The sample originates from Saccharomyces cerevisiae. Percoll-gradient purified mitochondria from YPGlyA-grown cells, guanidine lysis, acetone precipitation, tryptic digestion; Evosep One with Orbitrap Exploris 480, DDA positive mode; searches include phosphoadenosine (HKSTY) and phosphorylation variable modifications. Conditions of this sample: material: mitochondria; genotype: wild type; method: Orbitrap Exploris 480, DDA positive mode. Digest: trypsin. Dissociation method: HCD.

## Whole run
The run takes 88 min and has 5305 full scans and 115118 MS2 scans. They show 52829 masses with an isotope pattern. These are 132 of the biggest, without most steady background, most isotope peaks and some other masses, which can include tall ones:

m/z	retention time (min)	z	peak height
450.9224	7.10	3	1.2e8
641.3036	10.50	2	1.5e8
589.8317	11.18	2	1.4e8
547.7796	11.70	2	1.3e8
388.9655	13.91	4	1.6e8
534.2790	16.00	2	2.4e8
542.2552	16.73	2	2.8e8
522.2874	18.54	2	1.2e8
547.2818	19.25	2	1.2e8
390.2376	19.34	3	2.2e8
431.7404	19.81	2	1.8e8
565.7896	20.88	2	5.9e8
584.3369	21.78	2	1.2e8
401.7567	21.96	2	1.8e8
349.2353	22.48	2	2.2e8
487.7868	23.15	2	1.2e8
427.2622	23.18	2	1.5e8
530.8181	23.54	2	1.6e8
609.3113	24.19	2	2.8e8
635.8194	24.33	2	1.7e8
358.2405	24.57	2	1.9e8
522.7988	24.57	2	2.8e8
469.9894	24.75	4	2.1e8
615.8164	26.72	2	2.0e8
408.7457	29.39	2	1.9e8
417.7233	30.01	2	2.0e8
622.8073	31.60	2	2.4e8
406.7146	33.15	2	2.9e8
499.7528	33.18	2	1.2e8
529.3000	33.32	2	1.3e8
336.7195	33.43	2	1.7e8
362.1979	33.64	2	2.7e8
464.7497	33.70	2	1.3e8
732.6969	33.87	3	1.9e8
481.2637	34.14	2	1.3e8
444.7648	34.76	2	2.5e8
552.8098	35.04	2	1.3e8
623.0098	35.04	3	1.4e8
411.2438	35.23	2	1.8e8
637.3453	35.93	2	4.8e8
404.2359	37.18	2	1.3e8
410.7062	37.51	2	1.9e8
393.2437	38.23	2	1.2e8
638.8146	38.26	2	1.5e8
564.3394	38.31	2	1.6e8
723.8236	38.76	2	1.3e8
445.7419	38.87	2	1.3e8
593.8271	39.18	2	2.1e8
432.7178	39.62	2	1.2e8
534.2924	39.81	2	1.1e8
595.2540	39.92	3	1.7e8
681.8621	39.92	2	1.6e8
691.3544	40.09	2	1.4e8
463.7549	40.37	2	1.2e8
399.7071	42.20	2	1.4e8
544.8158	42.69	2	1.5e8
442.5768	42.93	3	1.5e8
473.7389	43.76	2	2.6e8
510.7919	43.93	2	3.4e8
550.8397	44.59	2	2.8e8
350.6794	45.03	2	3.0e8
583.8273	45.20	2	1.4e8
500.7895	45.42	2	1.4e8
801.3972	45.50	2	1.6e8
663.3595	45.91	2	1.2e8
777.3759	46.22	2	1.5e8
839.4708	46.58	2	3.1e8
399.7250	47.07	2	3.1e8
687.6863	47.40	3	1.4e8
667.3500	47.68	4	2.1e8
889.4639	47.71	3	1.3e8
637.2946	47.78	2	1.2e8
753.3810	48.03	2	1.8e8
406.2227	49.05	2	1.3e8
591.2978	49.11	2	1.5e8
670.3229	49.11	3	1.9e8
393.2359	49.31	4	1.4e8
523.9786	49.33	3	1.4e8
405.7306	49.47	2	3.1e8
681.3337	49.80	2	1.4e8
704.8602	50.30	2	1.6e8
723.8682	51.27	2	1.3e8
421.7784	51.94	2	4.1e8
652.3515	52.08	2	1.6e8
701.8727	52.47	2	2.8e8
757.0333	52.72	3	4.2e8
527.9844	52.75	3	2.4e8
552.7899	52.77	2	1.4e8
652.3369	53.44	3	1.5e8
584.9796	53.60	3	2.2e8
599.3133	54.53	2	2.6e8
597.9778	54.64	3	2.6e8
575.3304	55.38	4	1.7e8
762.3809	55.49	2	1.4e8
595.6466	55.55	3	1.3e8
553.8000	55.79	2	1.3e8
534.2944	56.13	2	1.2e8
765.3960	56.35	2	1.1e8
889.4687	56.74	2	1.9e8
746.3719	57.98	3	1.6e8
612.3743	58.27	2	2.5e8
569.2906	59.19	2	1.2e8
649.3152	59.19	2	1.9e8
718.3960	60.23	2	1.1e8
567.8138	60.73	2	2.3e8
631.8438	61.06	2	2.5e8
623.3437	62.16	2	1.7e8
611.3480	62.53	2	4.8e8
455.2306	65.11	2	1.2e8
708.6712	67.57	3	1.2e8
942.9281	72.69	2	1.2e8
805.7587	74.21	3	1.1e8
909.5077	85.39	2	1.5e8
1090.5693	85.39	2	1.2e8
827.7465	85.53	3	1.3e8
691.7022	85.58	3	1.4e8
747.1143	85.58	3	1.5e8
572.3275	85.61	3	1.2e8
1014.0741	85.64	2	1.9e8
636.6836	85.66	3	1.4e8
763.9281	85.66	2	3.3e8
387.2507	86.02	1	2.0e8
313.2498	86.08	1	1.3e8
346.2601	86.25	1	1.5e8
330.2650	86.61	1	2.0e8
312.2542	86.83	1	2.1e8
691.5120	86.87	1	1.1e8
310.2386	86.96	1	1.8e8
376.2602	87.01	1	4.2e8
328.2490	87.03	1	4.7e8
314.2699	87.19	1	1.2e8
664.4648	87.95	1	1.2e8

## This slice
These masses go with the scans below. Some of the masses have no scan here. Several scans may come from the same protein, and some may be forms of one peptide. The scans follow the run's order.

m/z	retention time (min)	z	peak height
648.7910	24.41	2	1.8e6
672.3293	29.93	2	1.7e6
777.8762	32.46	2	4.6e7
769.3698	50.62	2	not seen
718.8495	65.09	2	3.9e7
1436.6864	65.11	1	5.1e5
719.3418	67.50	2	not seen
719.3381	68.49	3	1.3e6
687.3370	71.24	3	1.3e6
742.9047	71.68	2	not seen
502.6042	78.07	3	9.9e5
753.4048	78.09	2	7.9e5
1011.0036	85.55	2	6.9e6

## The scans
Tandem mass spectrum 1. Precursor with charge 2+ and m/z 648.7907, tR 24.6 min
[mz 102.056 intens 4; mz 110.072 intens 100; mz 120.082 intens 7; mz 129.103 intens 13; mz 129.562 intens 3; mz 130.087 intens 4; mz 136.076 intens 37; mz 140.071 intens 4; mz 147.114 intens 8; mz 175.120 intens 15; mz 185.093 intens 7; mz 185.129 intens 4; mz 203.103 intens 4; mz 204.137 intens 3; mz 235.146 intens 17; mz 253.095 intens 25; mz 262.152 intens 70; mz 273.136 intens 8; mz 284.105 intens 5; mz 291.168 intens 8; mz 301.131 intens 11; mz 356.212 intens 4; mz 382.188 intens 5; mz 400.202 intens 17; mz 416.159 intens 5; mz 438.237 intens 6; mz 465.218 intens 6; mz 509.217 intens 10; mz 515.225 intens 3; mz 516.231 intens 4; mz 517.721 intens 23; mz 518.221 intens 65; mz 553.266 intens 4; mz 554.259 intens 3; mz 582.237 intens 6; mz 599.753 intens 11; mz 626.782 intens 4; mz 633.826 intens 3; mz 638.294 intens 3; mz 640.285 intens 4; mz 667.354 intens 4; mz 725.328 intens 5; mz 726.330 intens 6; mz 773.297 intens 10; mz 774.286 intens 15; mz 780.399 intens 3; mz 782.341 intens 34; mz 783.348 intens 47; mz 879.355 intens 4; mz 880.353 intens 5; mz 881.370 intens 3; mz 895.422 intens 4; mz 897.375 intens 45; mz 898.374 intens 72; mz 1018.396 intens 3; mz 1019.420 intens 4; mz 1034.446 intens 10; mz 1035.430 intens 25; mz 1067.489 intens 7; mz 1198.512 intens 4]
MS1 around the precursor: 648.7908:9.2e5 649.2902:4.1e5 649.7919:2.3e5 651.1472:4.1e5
Fragment assignments: 110.072 -> imm(H); 120.082 -> imm(F); 136.076 -> imm(Y); 175.120 -> y1; 235.146 -> a2; 253.095 -> int. HD; 262.152 -> y2; 273.136 -> int. YH-CO; 301.131 -> int. YH; 382.188 -> b3-H2O; 400.202 -> b3; 416.159 -> int. YHD; 509.217 -> b9-H2O++; 515.225 -> b4; 517.721 -> y9++; 518.221 -> b9++; 638.294 -> y5; 640.285 -> p-NH3++; 725.328 -> y6; 782.341 -> y7; 879.355 -> y8-H2O; 880.353 -> y8-NH3; 897.375 -> y8; 1018.396 -> b9-NH3; 1034.446 -> y9; 1035.430 -> b9
Peptide candidates:
- VYHDGSFNDSR | 90%
Source protein: Glycerol-3-phosphate dehydrogenase, mitochondrial (GUT2, P32191)

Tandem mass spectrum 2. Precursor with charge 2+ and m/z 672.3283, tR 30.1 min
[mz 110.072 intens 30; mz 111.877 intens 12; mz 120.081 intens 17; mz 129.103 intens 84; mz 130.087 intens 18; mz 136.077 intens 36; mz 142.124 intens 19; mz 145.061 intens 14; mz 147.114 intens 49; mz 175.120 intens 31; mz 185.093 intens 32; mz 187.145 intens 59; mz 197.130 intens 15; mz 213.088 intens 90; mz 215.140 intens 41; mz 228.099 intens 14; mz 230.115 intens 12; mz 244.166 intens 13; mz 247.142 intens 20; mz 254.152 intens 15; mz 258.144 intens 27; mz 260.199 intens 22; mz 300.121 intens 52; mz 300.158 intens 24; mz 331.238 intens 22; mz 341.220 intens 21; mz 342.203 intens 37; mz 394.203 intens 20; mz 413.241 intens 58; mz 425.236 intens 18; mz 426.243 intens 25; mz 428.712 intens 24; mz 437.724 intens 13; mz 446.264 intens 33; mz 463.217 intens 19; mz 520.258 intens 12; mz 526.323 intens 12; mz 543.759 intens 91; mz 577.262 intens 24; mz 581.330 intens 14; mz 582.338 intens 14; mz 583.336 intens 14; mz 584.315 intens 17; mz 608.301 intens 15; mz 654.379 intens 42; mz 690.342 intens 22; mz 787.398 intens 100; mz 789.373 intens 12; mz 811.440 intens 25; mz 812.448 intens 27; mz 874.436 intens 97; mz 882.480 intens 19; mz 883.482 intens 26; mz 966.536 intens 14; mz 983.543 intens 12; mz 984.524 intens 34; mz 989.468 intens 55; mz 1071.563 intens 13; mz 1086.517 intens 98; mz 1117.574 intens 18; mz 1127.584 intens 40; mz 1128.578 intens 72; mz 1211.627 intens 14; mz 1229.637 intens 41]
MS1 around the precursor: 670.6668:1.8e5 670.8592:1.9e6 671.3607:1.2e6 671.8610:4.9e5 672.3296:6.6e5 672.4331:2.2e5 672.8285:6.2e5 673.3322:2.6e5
Fragment assignments: 129.103 -> y1-H2O; 130.087 -> y1-NH3; 145.061 -> b2; 147.114 -> y1; 258.144 -> b3; 300.121 -> int. PDS; 394.203 -> y7++; 428.712 -> y8-H2O++; 437.724 -> y8++; 463.217 -> y4; 543.759 -> y10++; 577.262 -> y5; 690.342 -> y6; 787.398 -> y7; 874.436 -> y8; 989.468 -> y9; 1086.517 -> y10
Peptide candidates:
- SGLPDSPLNDNSK | 99%
Source protein: Glycerol-3-phosphate dehydrogenase, mitochondrial (GUT2, P32191)

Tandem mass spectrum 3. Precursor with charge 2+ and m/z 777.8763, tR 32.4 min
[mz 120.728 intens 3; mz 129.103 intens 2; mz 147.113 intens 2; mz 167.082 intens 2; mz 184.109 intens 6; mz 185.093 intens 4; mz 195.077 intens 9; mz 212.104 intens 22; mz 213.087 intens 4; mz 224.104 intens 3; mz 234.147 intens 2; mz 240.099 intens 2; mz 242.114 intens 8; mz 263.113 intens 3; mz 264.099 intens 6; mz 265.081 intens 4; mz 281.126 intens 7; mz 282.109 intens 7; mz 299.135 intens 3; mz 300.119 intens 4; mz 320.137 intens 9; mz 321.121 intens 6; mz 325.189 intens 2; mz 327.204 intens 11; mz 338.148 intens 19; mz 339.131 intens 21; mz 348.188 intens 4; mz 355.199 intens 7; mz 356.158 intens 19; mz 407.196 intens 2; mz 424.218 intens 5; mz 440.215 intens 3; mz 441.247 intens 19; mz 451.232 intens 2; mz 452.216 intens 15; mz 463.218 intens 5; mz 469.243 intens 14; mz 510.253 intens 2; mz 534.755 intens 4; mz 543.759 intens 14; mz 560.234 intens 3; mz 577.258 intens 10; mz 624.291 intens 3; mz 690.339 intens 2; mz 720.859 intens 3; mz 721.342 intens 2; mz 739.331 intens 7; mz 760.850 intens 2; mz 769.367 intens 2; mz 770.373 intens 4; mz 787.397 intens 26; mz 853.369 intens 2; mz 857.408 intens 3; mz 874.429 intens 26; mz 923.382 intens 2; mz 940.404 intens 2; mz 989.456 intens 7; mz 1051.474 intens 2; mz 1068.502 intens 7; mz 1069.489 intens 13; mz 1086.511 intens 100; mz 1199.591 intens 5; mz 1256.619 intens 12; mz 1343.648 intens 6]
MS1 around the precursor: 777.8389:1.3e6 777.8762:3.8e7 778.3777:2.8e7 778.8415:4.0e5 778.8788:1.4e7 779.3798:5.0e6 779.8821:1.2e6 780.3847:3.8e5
Against scan 2, the neutral mass is about 211.10 Da heavier. The peaks in common include that scan's y4, y5, y6, y7, y8, y9, y10 and y10++. Shifted by that mass: scan 2's b2 to 356.158 (b4 here), b3 to 469.243 (b5 here).
Fragment assignments: 129.103 -> y1-H2O; 147.113 -> y1; 167.082 -> int. PS-H2O; 184.109 -> a2; 185.093 -> int. PS; 195.077 -> b2-NH3; 212.104 -> b2; 213.087 -> int. PD; 224.104 -> int. PSG-H2O; 234.147 -> y2; 242.114 -> int. PSG; 281.126 -> b3-H2O; 282.109 -> b3-NH3; 299.135 -> b3; 300.119 -> int. PDS; 325.189 -> int. PLN; 338.148 -> b4-H2O; 339.131 -> b4-NH3; 348.188 -> y3; 355.199 -> int. PSGL; 356.158 -> b4; 440.215 -> int. PLND; 441.247 -> a5; 451.232 -> b5-H2O; 452.216 -> b5-NH3; 463.218 -> y4; 469.243 -> b5; 534.755 -> y10-H2O++; 543.759 -> y10++; 560.234 -> y5-NH3; 577.258 -> y5; 690.339 -> y6; 720.859 -> y14++; 769.367 -> p-NH3++; 770.373 -> y7-NH3; 787.397 -> y7; 857.408 -> y8-NH3; 874.429 -> y8; 989.456 -> y9; 1068.502 -> y10-H2O; 1069.489 -> y10-NH3; 1086.511 -> y10; 1199.591 -> y11; 1256.619 -> y12; 1343.648 -> y13
Peptide candidates:
- NPSGLPDSPLNDNSK | 99%
Source protein: Glycerol-3-phosphate dehydrogenase, mitochondrial (GUT2, P32191)

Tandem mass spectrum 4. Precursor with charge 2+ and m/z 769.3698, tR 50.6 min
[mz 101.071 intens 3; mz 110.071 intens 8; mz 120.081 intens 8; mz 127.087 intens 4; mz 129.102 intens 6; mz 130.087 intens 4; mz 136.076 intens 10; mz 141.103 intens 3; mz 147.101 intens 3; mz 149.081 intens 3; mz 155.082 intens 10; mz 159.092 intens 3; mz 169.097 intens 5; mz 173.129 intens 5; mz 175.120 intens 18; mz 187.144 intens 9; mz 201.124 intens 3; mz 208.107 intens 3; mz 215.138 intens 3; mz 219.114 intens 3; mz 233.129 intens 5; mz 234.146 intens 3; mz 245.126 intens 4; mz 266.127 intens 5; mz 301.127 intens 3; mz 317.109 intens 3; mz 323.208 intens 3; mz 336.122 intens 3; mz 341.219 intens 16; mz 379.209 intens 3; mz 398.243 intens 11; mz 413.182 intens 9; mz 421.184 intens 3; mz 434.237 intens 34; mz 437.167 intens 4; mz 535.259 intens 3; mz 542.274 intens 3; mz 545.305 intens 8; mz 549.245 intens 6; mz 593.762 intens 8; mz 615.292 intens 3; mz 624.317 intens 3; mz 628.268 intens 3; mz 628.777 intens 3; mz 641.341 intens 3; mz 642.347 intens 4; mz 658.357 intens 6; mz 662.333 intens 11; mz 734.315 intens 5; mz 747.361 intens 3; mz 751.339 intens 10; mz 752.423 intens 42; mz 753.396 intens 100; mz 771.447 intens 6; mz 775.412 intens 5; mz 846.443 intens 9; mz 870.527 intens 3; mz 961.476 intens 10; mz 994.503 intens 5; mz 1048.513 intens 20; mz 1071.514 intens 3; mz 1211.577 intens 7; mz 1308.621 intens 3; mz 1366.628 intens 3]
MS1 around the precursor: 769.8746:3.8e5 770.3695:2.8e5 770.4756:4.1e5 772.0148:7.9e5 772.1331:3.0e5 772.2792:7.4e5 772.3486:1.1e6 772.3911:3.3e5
Fragment assignments: 101.071 -> imm(Q); 136.076 -> imm(Y); 155.082 -> b2-H2O; 175.120 -> y1; 421.184 -> y3; 437.167 -> int. YSDA; 549.245 -> y4; 662.333 -> y5; 775.412 -> y6; 846.443 -> y7; 961.476 -> y8; 1048.513 -> y9; 1211.577 -> y10; 1308.621 -> y11
Peptide candidates:
- ATGPYSDAILQMDR | 99%
Source protein: Glycerol-3-phosphate dehydrogenase, mitochondrial (GUT2, P32191)

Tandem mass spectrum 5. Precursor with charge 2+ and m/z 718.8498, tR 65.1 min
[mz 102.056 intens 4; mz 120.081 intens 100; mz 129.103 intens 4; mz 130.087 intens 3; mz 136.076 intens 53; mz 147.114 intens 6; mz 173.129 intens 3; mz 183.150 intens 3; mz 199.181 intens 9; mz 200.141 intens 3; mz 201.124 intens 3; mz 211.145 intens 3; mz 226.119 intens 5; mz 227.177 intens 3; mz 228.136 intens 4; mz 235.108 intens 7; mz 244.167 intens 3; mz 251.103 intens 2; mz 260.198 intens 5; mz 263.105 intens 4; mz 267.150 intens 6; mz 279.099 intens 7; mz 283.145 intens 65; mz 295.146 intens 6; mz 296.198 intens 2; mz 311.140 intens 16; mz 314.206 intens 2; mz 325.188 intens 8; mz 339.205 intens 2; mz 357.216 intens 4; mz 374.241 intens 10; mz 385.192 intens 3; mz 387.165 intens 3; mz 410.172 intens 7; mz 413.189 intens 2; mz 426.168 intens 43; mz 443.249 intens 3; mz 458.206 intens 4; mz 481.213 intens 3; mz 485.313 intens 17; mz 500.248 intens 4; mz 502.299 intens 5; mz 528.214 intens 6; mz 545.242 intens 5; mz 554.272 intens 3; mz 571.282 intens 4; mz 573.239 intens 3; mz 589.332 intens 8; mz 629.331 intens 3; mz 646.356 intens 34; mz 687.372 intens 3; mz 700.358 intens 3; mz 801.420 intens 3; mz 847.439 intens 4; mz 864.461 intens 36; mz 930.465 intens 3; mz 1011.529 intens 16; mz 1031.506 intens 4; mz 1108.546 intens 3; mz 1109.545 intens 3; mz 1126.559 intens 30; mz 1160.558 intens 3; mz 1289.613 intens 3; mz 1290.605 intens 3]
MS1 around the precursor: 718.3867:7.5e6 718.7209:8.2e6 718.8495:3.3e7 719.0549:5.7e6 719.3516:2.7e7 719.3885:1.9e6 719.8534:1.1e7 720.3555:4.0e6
Fragment assignments: 120.081 -> imm(F); 129.103 -> y1-H2O; 130.087 -> y1-NH3; 136.076 -> imm(Y); 147.114 -> y1; 200.141 -> int. NL-CO; 228.136 -> int. NL; 235.108 -> int. DF-CO; 251.103 -> int. YD-CO; 260.198 -> y2; 263.105 -> int. DF; 267.150 -> int. FF-CO; 279.099 -> int. YD; 283.145 -> a2; 295.146 -> int. FF; 311.140 -> b2; 357.216 -> y3-NH3; 374.241 -> y3; 387.165 -> int. GSQN; 410.172 -> int. DFF; 426.168 -> b3; 481.213 -> int. DFFA; 502.299 -> y4; 545.242 -> a4; 573.239 -> b4; 589.332 -> y5; 629.331 -> y6-NH3; 646.356 -> y6; 700.358 -> y7-NH3; 847.439 -> y8-NH3; 864.461 -> y8; 1011.529 -> y9; 1108.546 -> y10-H2O; 1109.545 -> y10-H2O isotope; 1126.559 -> y10; 1289.613 -> y11; 1290.605 -> y11 isotope
Peptide candidates:
- FYDFFAGSQNLK | 99%
Source protein: Glycerol-3-phosphate dehydrogenase, mitochondrial (GUT2, P32191)

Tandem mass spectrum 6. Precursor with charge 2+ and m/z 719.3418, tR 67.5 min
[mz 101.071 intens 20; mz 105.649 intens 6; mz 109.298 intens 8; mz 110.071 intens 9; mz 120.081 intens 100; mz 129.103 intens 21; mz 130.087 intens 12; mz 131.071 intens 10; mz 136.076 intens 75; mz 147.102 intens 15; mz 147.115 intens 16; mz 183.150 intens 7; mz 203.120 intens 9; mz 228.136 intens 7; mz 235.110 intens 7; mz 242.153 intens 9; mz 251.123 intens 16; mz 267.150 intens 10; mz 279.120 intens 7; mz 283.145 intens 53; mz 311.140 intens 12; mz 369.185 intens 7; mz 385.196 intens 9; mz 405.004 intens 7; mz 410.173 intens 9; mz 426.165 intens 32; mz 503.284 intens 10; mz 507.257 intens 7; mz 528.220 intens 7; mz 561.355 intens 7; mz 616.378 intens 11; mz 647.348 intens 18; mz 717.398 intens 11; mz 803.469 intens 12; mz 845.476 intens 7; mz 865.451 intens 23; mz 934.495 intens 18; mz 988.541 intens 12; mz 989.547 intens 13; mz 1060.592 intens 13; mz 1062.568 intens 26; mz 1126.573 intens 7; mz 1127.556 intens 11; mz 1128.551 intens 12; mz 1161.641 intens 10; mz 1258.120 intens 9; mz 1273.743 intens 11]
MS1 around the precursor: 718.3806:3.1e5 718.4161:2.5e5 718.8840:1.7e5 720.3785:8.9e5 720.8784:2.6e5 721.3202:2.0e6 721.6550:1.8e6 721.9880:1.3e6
Against scan 5, the neutral mass is about 0.98 Da heavier. Recurring here: that scan's b2, b3 and y1. Moved by the same mass: scan 5's y4 to 503.284, y6 to 647.348, y8 to 865.451, y10 to 1127.556.
Fragment assignments: 101.071 -> imm(Q); 120.081 -> imm(F); 129.103 -> y1-H2O; 130.087 -> y1-NH3; 136.076 -> imm(Y); 147.115 -> y1; 283.145 -> a2; 311.140 -> b2; 410.173 -> int. DFF; 426.165 -> b3; 503.284 -> y4; 647.348 -> y6; 865.451 -> y8; 1127.556 -> y10; 1128.551 -> y10 isotope
Peptide candidates:
- FYDFFAGSQN[Deamidated]LK | 85%
- FYDFFAGSQ[Deamidated]NLK | 15%
Source protein: Glycerol-3-phosphate dehydrogenase, mitochondrial (GUT2, P32191)

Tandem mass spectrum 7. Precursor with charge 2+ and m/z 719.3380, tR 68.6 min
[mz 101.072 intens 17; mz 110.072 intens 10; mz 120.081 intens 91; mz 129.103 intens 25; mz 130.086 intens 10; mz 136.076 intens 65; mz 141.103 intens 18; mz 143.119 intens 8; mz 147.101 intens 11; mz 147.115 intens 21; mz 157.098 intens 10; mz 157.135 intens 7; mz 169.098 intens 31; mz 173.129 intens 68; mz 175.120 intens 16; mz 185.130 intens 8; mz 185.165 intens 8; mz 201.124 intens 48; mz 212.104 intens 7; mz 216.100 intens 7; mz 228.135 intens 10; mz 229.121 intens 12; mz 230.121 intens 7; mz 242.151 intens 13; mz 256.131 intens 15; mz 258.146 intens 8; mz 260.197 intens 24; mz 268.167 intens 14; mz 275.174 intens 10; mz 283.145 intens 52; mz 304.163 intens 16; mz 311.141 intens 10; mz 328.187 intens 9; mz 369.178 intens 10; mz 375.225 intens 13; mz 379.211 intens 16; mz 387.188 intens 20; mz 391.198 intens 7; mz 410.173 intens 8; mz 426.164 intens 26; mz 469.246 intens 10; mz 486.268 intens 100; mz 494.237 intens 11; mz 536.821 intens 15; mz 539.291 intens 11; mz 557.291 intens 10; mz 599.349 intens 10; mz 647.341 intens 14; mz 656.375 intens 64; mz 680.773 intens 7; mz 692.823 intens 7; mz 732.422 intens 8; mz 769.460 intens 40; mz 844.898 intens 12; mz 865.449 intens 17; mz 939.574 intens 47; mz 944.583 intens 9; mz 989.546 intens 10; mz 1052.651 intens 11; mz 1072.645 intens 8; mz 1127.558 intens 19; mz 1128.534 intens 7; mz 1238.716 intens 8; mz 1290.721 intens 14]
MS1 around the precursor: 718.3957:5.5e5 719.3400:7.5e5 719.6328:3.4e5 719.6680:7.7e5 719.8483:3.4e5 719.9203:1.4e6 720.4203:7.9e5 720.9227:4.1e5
Same precursor as scan 6. Shared peaks include scan 6's b2, b3, y1, y6, y8 and y10.
Fragment assignments: 101.072 -> imm(Q); 120.081 -> imm(F); 129.103 -> y1-H2O; 130.086 -> y1-NH3; 136.076 -> imm(Y); 147.115 -> y1; 216.100 -> int. AGS; 260.197 -> y2; 283.145 -> a2; 311.141 -> b2; 375.225 -> y3; 410.173 -> int. DFF; 426.164 -> b3; 486.268 -> y4-NH3; 647.341 -> y6; 865.449 -> y8; 1127.558 -> y10
Peptide candidates:
- FYDFFAGSQN[Deamidated]LK | 99%
Source protein: Glycerol-3-phosphate dehydrogenase, mitochondrial (GUT2, P32191)

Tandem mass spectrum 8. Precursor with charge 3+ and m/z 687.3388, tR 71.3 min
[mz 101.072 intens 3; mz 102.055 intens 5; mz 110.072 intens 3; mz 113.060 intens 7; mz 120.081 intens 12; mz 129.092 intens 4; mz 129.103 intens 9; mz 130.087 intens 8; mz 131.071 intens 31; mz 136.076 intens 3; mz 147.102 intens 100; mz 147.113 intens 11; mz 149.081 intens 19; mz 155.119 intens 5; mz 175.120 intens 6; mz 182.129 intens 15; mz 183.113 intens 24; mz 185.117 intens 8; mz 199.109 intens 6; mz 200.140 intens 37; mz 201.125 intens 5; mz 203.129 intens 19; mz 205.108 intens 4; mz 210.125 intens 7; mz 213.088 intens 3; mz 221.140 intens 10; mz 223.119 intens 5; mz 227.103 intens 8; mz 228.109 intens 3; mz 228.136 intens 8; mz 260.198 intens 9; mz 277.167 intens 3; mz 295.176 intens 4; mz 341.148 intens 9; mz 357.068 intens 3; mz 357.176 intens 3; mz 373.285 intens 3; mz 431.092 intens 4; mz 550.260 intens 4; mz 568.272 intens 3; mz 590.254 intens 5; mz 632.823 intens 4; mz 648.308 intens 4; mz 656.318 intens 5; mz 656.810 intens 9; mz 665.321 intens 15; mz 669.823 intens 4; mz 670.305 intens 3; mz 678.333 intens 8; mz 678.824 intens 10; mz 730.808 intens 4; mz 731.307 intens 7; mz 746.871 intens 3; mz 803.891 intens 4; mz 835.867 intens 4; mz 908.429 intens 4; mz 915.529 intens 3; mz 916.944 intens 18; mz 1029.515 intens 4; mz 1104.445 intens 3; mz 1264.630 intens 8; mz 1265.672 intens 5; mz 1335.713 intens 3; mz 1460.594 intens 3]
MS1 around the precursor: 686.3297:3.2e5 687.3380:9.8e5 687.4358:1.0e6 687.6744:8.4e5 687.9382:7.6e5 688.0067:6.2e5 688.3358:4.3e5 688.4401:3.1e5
Fragment assignments: 101.072 -> a1; 102.055 -> imm(E); 129.103 -> y1-H2O; 130.087 -> y1-NH3; 147.113 -> y1; 200.140 -> a2; 210.125 -> b2-H2O; 228.136 -> b2; 260.198 -> y2; 341.148 -> int. PEN; 357.176 -> int. DIQ; 373.285 -> y3; 550.260 -> b5-H2O; 568.272 -> b5; 632.823 -> y11++; 648.308 -> b6-NH3; 665.321 -> b6; 746.871 -> y13++; 803.891 -> y14++; 908.429 -> y16-NH3++; 915.529 -> y8; 916.944 -> y16++; 1264.630 -> y11
Peptide candidates:
- QVPENPMPTEADIQDILK plus a sodium ion in place of a proton (+21.982 Da), site not determined | 90%
Source protein: Glycerol-3-phosphate dehydrogenase, mitochondrial (GUT2, P32191)

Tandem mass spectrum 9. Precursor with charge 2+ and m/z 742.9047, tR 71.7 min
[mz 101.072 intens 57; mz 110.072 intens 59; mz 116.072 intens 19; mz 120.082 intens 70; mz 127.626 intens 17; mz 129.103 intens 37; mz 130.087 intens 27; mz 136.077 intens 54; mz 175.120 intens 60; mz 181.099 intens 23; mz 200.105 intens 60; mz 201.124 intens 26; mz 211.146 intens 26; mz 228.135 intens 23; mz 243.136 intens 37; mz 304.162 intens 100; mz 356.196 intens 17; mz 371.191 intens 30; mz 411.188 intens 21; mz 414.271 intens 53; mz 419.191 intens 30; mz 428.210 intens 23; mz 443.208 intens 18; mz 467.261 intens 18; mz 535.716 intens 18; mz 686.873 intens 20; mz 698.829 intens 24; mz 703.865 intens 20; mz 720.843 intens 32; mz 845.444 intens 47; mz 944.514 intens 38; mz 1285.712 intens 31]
Fragment assignments: 101.072 -> imm(Q); 175.120 -> y1; 200.105 -> b2; 304.162 -> y2; 411.188 -> b4-NH3; 419.191 -> y3; 845.444 -> y7; 944.514 -> y8; 1285.712 -> y11
Peptide candidates:
- AQLDLVIEALN[Deamidated]ER | 99%
Source protein: Glycerol-3-phosphate dehydrogenase, mitochondrial (GUT2, P32191)

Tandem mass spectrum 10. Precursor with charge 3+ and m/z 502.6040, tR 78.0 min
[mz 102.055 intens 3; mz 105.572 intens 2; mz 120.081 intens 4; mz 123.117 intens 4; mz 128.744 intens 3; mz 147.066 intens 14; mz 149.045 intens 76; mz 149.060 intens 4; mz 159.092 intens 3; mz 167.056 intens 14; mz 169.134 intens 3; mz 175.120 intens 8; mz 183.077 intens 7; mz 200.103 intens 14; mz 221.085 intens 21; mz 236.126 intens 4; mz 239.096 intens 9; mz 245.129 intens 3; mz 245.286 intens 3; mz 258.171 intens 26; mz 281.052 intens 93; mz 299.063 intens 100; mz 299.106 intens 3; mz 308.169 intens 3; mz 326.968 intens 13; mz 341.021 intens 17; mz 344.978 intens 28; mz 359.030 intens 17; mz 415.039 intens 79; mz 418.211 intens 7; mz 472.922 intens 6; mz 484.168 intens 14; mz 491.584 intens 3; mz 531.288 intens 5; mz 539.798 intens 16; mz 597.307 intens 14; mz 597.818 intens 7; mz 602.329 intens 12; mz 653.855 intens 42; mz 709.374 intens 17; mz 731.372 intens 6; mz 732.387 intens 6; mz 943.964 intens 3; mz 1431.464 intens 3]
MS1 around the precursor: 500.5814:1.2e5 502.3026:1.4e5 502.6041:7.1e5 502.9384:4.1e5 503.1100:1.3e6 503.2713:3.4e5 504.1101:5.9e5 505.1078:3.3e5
Fragment assignments: 102.055 -> imm(E); 175.120 -> y1; 183.077 -> b2-NH3; 200.103 -> b2; 418.211 -> y3; 531.288 -> y4; 539.798 -> y9++; 597.307 -> y10++; 602.329 -> y5; 653.855 -> y11++; 709.374 -> y12-NH3++
Peptide candidates:
- AQLDLVIEALNER with a sodium ion in place of a proton (+21.982 Da); the site is not settled | 90%
Source protein: Glycerol-3-phosphate dehydrogenase, mitochondrial (GUT2, P32191)

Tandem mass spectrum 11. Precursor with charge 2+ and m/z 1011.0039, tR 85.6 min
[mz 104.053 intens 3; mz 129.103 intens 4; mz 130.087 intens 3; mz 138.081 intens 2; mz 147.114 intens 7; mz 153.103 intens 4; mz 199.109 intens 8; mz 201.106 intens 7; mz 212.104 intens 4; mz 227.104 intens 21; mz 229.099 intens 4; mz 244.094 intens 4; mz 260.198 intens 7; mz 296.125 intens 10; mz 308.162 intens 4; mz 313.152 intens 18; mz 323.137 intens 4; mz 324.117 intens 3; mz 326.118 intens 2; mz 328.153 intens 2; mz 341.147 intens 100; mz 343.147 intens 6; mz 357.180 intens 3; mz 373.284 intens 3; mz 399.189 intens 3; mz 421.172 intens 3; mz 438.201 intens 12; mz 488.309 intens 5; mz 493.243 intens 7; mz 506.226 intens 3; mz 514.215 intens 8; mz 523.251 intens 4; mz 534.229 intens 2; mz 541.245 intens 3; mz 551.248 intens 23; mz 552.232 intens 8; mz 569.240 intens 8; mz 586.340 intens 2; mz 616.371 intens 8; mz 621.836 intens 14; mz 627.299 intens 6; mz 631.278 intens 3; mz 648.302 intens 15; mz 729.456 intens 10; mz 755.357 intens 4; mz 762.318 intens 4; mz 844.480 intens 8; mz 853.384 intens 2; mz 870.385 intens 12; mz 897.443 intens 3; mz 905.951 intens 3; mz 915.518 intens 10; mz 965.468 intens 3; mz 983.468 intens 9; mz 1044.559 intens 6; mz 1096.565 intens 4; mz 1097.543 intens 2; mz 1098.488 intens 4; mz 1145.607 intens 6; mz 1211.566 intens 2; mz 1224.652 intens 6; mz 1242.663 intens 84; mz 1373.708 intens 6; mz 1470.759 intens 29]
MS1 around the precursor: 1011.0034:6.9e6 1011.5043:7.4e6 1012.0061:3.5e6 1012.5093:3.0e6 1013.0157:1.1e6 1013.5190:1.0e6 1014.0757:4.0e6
Against scan 8, this peptide measures about 39.00 Da lighter. Recurring here: that scan's y1, y2, y3 and y8.
Fragment assignments: 104.053 -> imm(M); 129.103 -> y1-H2O; 130.087 -> y1-NH3; 147.114 -> y1; 199.109 -> int. PT; 201.106 -> int. PM-CO; 212.104 -> int. NP; 227.104 -> int. PE; 229.099 -> int. PM; 244.094 -> int. EN; 260.198 -> y2; 308.162 -> b3; 323.137 -> int. PEN-H2O; 328.153 -> int. PTE; 341.147 -> int. PEN; 343.147 -> int. NPM; 357.180 -> int. DIQ; 373.284 -> y3; 399.189 -> int. PTEA; 438.201 -> int. PENP; 488.309 -> y4; 514.215 -> int. PTEAD; 523.251 -> a5; 551.248 -> b5; 569.240 -> int. PENPM; 616.371 -> y5; 621.836 -> y11++; 627.299 -> int. PTEADI; 631.278 -> b6-NH3; 648.302 -> b6; 729.456 -> y6; 762.318 -> b7-NH3; 844.480 -> y7; 897.443 -> y16-NH3++; 905.951 -> y16++; 915.518 -> y8; 1044.559 -> y9; 1145.607 -> y10; 1224.652 -> y11-H2O; 1242.663 -> y11; 1373.708 -> y12; 1470.759 -> y13
Peptide candidates:
- [Gln->pyro-Glu]-QVPENPMPTEADIQDILK | 99%
Source protein: Glycerol-3-phosphate dehydrogenase, mitochondrial (GUT2, P32191)

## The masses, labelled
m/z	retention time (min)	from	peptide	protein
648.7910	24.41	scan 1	VYHDGSFNDSR	GUT2
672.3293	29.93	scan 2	SGLPDSPLNDNSK	GUT2
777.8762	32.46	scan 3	NPSGLPDSPLNDNSK	GUT2
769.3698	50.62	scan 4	ATGPYSDAILQMDR	GUT2
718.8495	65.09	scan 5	FYDFFAGSQNLK	GUT2
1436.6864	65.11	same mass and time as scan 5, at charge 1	FYDFFAGSQNLK	GUT2
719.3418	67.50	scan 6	FYDFFAGSQN[Deamidated]LK (site uncertain)	GUT2
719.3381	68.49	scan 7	FYDFFAGSQN[Deamidated]LK	GUT2
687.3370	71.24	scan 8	QVPENPMPTEADIQDILK, carrying a sodium ion in place of a proton (+21.982 Da) at an undetermined site	GUT2
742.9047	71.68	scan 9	AQLDLVIEALN[Deamidated]ER	GUT2
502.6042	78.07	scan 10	AQLDLVIEALNER with a sodium ion in place of a proton (+21.982 Da); the site is not settled	GUT2
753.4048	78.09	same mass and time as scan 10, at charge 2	AQLDLVIEALNER, carrying a sodium ion in place of a proton (+21.982 Da) at an undetermined site	GUT2
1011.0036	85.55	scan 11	[Gln->pyro-Glu]-QVPENPMPTEADIQDILK	GUT2

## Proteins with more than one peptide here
- Scans 1, 2, 3, 4, 5, 6, 7, 8, 9, 10 and 11: 7 peptides of Glycerol-3-phosphate dehydrogenase, mitochondrial (GUT2, P32191). These scans cover residues 130-142, 177-188, 215-225, 283-311 and 379-396 of its 649 residues.